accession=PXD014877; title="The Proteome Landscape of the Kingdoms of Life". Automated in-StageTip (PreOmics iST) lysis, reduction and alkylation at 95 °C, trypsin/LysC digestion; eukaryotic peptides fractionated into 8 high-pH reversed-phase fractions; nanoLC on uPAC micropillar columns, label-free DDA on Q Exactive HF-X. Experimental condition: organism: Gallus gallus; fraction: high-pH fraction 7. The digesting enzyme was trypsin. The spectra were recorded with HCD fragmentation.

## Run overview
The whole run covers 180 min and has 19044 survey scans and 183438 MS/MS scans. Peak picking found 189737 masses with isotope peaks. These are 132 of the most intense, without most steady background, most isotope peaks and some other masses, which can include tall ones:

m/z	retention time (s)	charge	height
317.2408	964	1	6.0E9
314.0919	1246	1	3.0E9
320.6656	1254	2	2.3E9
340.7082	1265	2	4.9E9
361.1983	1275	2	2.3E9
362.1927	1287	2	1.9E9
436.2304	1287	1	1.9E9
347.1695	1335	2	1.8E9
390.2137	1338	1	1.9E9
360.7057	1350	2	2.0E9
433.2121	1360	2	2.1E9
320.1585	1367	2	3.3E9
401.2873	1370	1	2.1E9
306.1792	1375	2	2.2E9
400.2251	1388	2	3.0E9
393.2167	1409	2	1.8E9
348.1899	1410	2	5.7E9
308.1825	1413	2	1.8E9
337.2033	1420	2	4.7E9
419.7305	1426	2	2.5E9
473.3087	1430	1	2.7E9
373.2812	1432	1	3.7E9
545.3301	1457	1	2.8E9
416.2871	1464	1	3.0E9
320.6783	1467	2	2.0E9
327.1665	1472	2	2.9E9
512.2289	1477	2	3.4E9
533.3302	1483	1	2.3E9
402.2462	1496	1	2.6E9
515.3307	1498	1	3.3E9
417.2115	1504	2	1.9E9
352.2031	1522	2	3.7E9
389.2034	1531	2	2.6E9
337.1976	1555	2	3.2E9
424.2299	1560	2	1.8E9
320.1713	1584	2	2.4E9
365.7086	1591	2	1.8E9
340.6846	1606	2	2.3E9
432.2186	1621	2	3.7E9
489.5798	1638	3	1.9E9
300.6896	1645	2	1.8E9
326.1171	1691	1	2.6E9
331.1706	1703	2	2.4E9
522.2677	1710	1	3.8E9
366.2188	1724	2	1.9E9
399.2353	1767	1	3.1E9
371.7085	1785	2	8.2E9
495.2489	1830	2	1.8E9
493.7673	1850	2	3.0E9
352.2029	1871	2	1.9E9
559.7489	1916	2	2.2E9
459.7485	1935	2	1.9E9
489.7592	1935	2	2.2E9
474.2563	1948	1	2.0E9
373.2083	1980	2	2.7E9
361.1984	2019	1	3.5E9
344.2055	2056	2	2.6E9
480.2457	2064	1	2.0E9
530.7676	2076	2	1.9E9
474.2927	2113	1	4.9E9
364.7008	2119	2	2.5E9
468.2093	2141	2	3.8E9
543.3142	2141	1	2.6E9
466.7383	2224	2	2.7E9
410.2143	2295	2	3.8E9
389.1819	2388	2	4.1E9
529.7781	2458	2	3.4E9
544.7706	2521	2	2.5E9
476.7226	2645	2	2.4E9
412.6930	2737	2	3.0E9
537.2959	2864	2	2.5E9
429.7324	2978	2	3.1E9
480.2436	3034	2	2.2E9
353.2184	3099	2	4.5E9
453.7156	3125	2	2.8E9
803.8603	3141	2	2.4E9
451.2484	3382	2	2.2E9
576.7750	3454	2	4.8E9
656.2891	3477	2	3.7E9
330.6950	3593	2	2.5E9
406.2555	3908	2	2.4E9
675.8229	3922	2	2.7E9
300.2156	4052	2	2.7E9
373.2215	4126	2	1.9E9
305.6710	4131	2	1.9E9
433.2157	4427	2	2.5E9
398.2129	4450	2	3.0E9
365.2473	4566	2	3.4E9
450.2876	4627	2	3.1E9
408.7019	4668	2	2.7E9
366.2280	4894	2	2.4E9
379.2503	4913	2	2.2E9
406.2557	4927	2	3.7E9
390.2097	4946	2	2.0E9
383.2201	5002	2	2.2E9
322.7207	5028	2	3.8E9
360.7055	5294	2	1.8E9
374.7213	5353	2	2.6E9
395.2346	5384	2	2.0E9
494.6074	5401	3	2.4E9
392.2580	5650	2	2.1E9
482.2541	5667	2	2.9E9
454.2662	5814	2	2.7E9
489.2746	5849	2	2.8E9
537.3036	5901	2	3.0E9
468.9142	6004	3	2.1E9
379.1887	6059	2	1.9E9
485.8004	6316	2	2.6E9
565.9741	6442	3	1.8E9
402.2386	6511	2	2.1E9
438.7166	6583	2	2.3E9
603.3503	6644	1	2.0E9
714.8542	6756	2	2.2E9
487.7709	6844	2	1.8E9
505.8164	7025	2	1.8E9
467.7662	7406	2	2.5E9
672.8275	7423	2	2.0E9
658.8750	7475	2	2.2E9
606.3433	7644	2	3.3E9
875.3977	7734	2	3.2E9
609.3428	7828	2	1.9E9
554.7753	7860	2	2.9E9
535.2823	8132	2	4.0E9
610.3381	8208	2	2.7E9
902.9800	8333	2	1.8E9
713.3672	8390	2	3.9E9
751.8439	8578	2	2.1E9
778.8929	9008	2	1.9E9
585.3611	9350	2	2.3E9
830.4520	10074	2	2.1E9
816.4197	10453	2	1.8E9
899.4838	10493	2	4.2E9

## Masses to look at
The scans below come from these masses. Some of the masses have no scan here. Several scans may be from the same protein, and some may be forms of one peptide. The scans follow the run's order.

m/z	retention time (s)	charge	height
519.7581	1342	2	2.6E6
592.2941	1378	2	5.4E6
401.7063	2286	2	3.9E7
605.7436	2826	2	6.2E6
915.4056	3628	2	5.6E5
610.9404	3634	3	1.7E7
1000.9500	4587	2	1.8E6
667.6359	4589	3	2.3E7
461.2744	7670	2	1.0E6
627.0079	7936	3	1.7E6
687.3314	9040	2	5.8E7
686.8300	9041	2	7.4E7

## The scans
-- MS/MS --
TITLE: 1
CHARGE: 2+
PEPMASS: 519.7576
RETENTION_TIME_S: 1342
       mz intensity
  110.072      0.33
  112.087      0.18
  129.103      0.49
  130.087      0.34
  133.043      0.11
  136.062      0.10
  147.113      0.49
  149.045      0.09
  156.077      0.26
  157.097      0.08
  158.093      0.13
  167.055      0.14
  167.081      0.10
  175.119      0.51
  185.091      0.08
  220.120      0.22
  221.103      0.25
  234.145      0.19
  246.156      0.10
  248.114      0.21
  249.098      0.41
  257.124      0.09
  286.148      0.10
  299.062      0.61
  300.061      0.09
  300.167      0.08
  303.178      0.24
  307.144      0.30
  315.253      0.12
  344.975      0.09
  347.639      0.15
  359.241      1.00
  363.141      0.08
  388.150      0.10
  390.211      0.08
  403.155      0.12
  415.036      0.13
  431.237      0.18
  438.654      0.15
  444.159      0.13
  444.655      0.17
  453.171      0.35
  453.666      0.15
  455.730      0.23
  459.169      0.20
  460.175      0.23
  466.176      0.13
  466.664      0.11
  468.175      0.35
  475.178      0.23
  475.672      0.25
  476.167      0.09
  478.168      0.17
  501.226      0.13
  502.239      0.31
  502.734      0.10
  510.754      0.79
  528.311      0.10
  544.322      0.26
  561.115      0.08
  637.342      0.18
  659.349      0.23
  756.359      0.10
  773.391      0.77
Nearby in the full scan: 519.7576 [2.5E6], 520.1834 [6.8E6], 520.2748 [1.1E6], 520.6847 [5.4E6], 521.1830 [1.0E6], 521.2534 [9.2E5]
Sequences that fit:
1. QHNDLQGAR - very high
Protein: Coiled-coil and C2 domain-containing protein 1B (A0A8V0XFM8)
Annotation: precursor-H2O++ 510.754, y7+ 773.391, y1+ 175.119, b2-NH3+ 249.098, immonium H 110.072, y5+ 544.322, y3+ 303.178, y8++ 455.730, y6+ 659.349, b2-H2O+ 248.114, immonium R-NH3 112.087, y4+ 431.237, b4-NH3+ 478.168, y1-NH3+ 158.093, y7-NH3+ 756.359, y2+ 246.156, y3-NH3+ 286.148, internal QGA 257.124, b3-NH3+ 363.141

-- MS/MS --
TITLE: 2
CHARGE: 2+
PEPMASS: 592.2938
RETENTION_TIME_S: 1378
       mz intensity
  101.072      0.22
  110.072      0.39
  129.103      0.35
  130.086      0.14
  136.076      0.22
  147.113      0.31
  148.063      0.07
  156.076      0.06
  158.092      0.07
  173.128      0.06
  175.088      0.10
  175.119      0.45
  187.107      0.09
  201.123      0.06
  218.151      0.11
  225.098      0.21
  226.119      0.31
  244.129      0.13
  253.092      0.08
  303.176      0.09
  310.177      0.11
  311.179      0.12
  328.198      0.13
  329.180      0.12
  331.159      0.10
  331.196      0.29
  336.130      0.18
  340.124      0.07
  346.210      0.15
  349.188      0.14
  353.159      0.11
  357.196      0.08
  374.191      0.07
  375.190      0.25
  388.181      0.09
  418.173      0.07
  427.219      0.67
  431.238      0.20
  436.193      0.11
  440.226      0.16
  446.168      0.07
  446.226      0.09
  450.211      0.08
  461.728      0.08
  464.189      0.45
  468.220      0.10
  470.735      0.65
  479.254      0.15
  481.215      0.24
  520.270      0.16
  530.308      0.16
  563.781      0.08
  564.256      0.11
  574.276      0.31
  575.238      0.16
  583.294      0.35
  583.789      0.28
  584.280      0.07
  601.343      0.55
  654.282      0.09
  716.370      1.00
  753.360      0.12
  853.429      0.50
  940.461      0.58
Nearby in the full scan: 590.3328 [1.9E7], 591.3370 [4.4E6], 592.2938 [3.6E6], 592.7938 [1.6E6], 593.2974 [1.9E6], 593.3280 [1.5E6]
Sequences that fit:
1. GSVSHDAVQQR - very high
Protein: RALBP1 associated Eps domain containing 1 (REPS1, A0A8V0XJ00)
Annotation: y6+ 716.370, y7++ 427.219, y8++ 470.735, y8+ 940.461, y5+ 601.343, y7+ 853.429, y1+ 175.119, immonium H 110.072, precursor-H2O++ 583.294, b3-H2O+ 226.119, precursor-NH3++ 583.789, immonium Q 101.072, internal SH 225.098, y3+ 431.238, y9++ 520.270, y4+ 530.308, a5+ 440.226, b3+ 244.129, b8+ 753.360, b4+ 331.159, b5+ 468.220, internal SV 187.107, b7+ 654.282, y2+ 303.176, internal HD 253.092, y8-H2O++ 461.728, y10++ 563.781, b5-H2O+ 450.211, internal SHD 340.124, y1-NH3+ 158.092

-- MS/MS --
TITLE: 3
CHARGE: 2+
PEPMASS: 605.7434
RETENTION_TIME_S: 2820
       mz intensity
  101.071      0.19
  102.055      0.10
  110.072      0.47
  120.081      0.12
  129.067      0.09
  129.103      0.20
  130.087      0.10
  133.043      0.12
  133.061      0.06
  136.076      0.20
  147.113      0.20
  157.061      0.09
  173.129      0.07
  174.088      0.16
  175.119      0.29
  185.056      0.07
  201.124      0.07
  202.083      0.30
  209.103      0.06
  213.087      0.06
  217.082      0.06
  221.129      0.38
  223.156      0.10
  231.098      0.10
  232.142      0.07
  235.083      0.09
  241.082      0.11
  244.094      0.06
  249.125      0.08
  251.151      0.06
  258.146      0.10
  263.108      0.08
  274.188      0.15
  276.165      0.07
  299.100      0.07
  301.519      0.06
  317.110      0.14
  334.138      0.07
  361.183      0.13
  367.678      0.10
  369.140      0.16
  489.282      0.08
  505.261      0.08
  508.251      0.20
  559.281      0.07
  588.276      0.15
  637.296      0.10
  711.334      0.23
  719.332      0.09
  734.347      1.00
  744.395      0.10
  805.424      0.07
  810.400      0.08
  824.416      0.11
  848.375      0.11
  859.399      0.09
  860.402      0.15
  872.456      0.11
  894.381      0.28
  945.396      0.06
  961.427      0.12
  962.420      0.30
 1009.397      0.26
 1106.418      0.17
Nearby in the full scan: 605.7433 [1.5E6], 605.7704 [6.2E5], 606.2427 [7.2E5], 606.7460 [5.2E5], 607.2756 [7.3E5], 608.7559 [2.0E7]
Sequences that fit:
1. NSDC[Carbamidomethyl]PEFGER - very high
Protein: Coiled-coil and C2 domain-containing protein 1B (A0A8V0XFM8)
Annotation: y6+ 734.347, b2+ 202.083, y1+ 175.119, y7+ 894.381, y8+ 1009.397, y4+ 508.251, a2+ 174.088, b3+ 317.110, y3+ 361.183, immonium C(cam) 133.043, immonium F 120.081, immonium E 102.055, y5+ 637.296, y6++ 367.678, b2-NH3+ 185.056, internal EFG 334.138, b3-H2O+ 299.100

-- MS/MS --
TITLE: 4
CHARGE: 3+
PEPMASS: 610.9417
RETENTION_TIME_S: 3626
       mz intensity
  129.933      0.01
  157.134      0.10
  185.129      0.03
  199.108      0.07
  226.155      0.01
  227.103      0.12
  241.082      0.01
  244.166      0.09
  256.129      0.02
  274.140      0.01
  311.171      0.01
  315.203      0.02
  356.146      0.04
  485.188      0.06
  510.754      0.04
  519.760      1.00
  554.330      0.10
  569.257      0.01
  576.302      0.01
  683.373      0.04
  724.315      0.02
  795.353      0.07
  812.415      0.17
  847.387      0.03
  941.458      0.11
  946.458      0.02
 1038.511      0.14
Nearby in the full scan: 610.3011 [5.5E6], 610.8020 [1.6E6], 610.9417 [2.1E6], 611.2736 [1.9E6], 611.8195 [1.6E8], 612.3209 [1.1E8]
Sequences that fit:
1. EEDDEIETHSEALQGK with an M+1 precursor - low
Protein: a variant or close relative of RALBP1 associated Eps domain containing 1 (REPS1, A0A8V0XJ00), if the peptide is right
Annotation: b2-H2O+ 241.082

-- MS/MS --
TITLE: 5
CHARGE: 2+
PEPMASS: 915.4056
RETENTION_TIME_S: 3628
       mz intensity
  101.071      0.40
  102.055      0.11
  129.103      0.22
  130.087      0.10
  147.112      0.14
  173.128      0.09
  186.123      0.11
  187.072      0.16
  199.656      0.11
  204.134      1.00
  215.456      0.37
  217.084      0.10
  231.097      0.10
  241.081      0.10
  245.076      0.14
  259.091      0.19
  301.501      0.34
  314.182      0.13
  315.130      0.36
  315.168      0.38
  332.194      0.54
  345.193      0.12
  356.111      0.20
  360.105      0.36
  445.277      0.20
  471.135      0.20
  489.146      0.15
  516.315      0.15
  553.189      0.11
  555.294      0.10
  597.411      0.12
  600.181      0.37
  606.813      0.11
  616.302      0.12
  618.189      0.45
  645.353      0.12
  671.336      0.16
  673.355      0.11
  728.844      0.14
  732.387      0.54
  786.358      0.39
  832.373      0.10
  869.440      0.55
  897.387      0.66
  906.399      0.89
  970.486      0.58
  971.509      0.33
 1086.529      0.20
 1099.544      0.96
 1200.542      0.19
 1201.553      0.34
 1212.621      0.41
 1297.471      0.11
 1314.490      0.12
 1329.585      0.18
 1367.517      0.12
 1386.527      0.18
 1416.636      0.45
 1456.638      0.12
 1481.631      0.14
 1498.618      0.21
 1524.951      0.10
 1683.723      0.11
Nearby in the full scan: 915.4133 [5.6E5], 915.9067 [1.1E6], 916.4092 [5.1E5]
Sequences that fit:
1. EEDDEIETHSEALQGK - very high
Protein: a variant or close relative of RALBP1 associated Eps domain containing 1 (REPS1, A0A8V0XJ00)
Annotation: y2+ 204.134, y10+ 1099.544, precursor-H2O++ 906.399, y9+ 970.486, y8+ 869.440, y7+ 732.387, y3+ 332.194, b5+ 618.189, y11+ 1212.621, immonium Q 101.071, y14++ 786.358, y3-NH3+ 315.168, b5-H2O+ 600.181, internal EDD 360.105, y1-H2O+ 129.103, b13+ 1498.618, b4-H2O+ 471.135, b3-H2O+ 356.111, y4+ 445.277, b2+ 259.091, y12++ 671.336, y5+ 516.315, b4+ 489.146, y13++ 728.844, internal ED 245.076, y1+ 147.112, y3-H2O+ 314.182, b12-H2O+ 1367.517, b11+ 1314.490, y6+ 645.353, b15+ 1683.723, y2-H2O+ 186.123, y11++ 606.813, a1+ 102.055, b2-H2O+ 241.081, a2+ 231.097, y1-NH3+ 130.087

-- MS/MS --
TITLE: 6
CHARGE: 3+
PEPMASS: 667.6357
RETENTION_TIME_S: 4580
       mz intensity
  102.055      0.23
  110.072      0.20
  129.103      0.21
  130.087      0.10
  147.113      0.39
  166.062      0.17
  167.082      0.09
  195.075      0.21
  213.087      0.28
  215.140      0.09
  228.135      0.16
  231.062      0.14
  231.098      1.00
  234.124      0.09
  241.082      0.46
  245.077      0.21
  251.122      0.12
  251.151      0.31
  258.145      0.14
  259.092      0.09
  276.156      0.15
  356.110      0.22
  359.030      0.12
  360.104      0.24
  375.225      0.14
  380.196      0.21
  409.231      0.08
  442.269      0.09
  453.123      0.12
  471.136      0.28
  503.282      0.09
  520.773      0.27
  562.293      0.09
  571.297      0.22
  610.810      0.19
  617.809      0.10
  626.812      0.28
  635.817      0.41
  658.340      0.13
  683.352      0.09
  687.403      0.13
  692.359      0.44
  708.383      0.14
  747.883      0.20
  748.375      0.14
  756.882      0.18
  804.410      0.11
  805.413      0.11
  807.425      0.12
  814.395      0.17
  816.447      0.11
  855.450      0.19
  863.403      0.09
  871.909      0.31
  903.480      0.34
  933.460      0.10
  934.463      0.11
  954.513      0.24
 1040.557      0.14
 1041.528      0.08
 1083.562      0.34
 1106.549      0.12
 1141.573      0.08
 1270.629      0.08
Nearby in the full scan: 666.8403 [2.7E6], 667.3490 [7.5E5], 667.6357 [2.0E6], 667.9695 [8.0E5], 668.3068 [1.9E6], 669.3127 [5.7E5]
Sequences that fit:
1. EEDDEIETHSEALQVEK - very high
Protein: RALBP1 associated Eps domain containing 1 (REPS1, A0A8V0XJ00)
Annotation: a2+ 231.098, b2-H2O+ 241.082, y12++ 692.359, y11++ 635.817, y1+ 147.113, y8+ 903.480, y15++ 871.909, y11-H2O++ 626.812, b4-H2O+ 471.136, y9++ 520.773, internal EDD 360.104, a1+ 102.055, y10++ 571.297, b3-H2O+ 356.110, internal ED 245.077, y1-H2O+ 129.103, immonium H 110.072, y13-H2O++ 747.883, y13++ 756.882, y14++ 814.395, internal QV 228.135, y2+ 276.156, y2-H2O+ 258.145, y13-NH3++ 748.375, internal DD 231.062, y3+ 375.225, y6+ 687.403, y7+ 816.447, y1-NH3+ 130.087, y4+ 503.282, y12-H2O++ 683.352, y15-NH3++ 863.403, b2+ 259.092, y10-H2O++ 562.293, y11+ 1270.629

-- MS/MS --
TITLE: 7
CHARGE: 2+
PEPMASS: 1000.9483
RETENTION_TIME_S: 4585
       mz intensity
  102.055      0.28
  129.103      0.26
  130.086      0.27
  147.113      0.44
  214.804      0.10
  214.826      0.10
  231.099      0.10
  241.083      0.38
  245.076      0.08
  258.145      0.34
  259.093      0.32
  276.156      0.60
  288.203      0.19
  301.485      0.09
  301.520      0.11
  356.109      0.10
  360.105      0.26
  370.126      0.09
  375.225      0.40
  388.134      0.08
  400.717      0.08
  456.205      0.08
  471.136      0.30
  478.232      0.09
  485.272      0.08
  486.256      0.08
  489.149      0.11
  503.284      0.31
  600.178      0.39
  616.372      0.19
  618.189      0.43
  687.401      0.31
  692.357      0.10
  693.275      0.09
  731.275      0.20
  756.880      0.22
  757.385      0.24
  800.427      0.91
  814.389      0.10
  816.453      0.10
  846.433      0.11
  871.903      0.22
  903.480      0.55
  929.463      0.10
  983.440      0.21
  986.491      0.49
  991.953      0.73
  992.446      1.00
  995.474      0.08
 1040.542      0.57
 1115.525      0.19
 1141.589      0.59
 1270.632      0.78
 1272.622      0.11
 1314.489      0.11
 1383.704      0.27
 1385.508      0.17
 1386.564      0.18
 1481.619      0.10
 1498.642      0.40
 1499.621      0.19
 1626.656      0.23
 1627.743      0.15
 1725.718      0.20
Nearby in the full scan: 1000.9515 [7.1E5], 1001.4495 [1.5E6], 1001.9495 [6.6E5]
The same neutral mass as scan 6, at another charge and at about the same time. Shared peaks include scan 6's y6+, y7+, y8+, y11+, y12++, y13++, y14++ and y15++.
Sequences that fit:
1. EEDDEIETHSEALQVEK - very high
Protein: RALBP1 associated Eps domain containing 1 (REPS1, A0A8V0XJ00)
Annotation: precursor-NH3++ 992.446, y11+ 1270.632, precursor-H2O++ 991.953, y2+ 276.156, y10+ 1141.589, y9+ 1040.542, y8+ 903.480, y1+ 147.113, b5+ 618.189, b13+ 1498.642, y3+ 375.225, b5-H2O+ 600.178, b2-H2O+ 241.083, y2-H2O+ 258.145, b2+ 259.093, y4+ 503.284, y6+ 687.401, b4-H2O+ 471.136, a1+ 102.055, y12+ 1383.704, y1-NH3+ 130.086, internal EDD 360.105, y1-H2O+ 129.103, y13++ isotope 757.385, b14+ 1626.656, y15++ 871.903, y13++ 756.880, b6+ 731.275, b15+ 1725.718, y5+ 616.372, b12+ 1385.508, b4+ 489.149, b11+ 1314.489, y14++ 814.389, b3-H2O+ 356.109, a2+ 231.099, y7+ 816.453, y12++ 692.357, b12++ 693.275, internal ED 245.076, y4-NH3+ 486.256, y4-H2O+ 485.272

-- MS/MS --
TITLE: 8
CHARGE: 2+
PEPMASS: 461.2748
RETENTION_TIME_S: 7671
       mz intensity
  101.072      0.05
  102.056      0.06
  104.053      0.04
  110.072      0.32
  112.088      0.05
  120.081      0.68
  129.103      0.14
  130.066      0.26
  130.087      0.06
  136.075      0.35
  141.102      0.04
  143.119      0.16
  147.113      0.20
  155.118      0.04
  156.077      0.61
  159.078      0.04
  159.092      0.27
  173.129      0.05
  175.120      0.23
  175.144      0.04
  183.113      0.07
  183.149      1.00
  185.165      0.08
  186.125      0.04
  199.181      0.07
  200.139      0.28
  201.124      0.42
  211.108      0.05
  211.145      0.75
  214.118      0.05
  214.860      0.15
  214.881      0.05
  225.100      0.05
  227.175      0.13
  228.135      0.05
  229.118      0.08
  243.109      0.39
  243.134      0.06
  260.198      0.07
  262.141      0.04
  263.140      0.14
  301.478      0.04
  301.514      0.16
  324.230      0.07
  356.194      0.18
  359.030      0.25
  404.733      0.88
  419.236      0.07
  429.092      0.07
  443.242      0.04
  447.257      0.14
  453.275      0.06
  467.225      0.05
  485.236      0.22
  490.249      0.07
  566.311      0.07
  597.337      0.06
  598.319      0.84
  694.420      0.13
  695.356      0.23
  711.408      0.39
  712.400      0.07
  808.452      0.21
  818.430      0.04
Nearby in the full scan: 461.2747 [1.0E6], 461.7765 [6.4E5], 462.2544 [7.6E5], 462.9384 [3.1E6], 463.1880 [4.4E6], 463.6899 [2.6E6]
Sequences that fit:
1. LPILELSH - very high
Protein: RALBP1 associated Eps domain containing 1 (REPS1, A0A8V0XJ00)
Annotation: a2+ 183.149, y7++ 404.733, y5+ 598.319, b2+ 211.145, y1+ 156.077, internal LS 201.124, y2+ 243.109, y6+ 711.408, immonium H 110.072, y4+ 485.236, y7+ 808.452, y3+ 356.194, internal IL 227.175, internal IL-CO 199.181, b3+ 324.230, internal LS-H2O 183.113, internal LE 243.134, internal PILE 453.275, immonium E 102.056, y4-H2O+ 467.225, y2-H2O+ 225.100, internal LS-CO 173.129

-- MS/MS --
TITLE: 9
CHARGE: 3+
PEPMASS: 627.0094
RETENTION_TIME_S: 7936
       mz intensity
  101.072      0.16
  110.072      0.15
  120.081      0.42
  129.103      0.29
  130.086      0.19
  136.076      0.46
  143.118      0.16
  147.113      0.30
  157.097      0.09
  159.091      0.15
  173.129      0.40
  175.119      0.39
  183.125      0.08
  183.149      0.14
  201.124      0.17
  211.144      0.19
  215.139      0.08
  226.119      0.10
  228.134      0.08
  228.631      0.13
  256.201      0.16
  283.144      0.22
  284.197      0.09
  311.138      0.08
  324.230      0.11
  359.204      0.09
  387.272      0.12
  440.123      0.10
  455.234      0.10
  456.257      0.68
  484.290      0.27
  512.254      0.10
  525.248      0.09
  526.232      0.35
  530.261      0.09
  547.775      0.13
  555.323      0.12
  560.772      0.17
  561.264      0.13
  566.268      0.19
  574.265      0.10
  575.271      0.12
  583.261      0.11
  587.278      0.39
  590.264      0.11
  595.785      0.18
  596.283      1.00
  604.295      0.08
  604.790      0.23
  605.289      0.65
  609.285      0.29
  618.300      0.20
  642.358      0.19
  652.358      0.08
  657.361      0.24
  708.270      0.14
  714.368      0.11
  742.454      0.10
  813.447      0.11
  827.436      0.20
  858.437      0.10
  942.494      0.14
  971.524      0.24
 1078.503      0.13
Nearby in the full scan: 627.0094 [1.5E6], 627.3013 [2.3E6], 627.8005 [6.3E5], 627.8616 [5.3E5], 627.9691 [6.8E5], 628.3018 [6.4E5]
Sequences that fit:
1. SIDPLLAAAAQGQSVPPSR with an M+1 precursor - high
Protein: Coiled-coil and C2 domain-containing protein 1B (A0A8V0XFM8)
Annotation: y4+ 456.257, a2+ 173.129, y1+ 175.119, y8+ 827.436, y6+ 642.358, b2+ 201.124, immonium Q 101.072, y4++ 228.631, y5+ 555.323, y3+ 359.204

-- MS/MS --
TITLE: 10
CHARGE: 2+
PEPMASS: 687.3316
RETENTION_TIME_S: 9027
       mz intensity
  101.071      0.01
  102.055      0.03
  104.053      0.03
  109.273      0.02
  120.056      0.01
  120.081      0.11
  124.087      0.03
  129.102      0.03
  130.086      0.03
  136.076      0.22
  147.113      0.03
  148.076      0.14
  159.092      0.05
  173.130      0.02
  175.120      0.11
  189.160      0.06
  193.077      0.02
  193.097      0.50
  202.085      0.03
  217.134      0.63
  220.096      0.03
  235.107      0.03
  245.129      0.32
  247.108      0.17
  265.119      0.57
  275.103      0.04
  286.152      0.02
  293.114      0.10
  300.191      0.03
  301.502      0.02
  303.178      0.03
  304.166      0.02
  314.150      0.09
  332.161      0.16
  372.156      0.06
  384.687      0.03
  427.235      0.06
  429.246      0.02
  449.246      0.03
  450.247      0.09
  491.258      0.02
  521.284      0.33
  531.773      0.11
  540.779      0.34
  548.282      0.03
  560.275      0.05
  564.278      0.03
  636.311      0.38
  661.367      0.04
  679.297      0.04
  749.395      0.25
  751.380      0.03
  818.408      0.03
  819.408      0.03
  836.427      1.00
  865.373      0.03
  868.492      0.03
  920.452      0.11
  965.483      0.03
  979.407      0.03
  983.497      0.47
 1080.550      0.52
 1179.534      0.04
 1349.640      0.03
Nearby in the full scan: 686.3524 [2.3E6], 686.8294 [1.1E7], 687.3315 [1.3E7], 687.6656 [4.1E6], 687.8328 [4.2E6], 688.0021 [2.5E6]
Sequences that fit:
1. EYPFSLDAFQR with an M+1 precursor - very high
Protein: Exosome RNA helicase MTR4 (SKIV2L2, A0A8V0YUC5)
Annotation: y7+ 836.427, internal PF-CO 217.134, a2+ 265.119, y9+ 1080.550, y8+ 983.497, y5+ 636.311, y9++ 540.779, y4+ 521.284, internal PF 245.129, y6+ 749.395, immonium Y 136.076, internal PFS 332.161, immonium F 120.081, y1+ 175.120, y9-H2O++ 531.773, b2+ 293.114, y3+ 450.247, internal PFS-H2O 314.150, b3-H2O+ 372.156, internal PFSLD 560.275, b2-H2O+ 275.103, y7-NH3+ 819.408, y2+ 303.178, a1+ 102.055, internal FS 235.107, y8-H2O+ 965.483, y2-NH3+ 286.152, immonium Q 101.071

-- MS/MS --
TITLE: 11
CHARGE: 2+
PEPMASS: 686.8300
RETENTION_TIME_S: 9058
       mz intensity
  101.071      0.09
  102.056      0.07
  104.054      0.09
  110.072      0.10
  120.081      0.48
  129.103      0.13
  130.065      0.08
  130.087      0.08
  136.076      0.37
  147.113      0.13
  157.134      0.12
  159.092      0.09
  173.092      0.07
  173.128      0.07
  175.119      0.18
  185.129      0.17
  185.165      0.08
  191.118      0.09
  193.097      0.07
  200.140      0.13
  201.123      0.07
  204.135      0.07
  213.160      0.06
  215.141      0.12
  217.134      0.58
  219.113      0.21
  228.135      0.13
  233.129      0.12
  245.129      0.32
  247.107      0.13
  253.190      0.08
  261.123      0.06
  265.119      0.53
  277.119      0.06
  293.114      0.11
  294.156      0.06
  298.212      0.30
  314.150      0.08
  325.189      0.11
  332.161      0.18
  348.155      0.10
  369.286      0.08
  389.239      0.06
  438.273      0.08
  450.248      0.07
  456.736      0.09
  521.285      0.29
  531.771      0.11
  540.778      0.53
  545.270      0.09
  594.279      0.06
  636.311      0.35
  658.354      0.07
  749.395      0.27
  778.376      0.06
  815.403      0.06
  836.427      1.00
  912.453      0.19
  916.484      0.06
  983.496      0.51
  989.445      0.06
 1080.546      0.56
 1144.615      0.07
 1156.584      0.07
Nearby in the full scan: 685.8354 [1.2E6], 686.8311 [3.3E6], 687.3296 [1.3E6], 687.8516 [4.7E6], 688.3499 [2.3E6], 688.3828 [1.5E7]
Sequences that fit:
1. EYPFSLDAFQR - very high
Protein: Exosome RNA helicase MTR4 (SKIV2L2, A0A8V0YUC5)
Annotation: y7+ 836.427, internal PF-CO 217.134, y9+ 1080.546, a2+ 265.119, y9++ 540.778, y8+ 983.496, immonium F 120.081, immonium Y 136.076, y5+ 636.311, internal PF 245.129, y4+ 521.285, y6+ 749.395, internal AF 219.113, y1+ 175.119, internal PFS 332.161, internal YP-CO 233.129, y9-H2O++ 531.771, b2+ 293.114, immonium Q 101.071, internal AF-CO 191.118, internal PFS-H2O 314.150, internal SL-CO 173.128, a1+ 102.056, internal SL 201.123, y3+ 450.248, internal YP 261.123

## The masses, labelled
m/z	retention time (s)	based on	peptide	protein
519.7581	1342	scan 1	QHNDLQGAR	Coiled-coil and C2 domain-containing protein 1B (A0A8V0XFM8)
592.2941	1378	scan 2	GSVSHDAVQQR	REPS1
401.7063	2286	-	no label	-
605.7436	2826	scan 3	NSDC[Carbamidomethyl]PEFGER	Coiled-coil and C2 domain-containing protein 1B (A0A8V0XFM8)
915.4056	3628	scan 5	EEDDEIETHSEALQGK	a variant or close relative of REPS1
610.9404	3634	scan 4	EEDDEIETHSEALQGK with an M+1 precursor (only a guess)	a variant or close relative of REPS1, if the peptide is right
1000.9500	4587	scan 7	EEDDEIETHSEALQVEK	REPS1
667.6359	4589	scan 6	EEDDEIETHSEALQVEK	REPS1
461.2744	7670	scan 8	LPILELSH	REPS1
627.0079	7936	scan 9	SIDPLLAAAAQGQSVPPSR with an M+1 precursor	Coiled-coil and C2 domain-containing protein 1B (A0A8V0XFM8)
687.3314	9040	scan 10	EYPFSLDAFQR with an M+1 precursor	SKIV2L2
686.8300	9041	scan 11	EYPFSLDAFQR	SKIV2L2

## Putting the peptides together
- Scans 1, 3 and 9: 3 peptides of Coiled-coil and C2 domain-containing protein 1B (A0A8V0XFM8). These scans cover residues 220-238, 449-457 and 601-610 of its 953 residues.
- Scans 2, 5, 6, 7 and 8: 4 peptides of RALBP1 associated Eps domain containing 1 (REPS1, A0A8V0XJ00) or of its close relatives. Scan 4 may belong here too.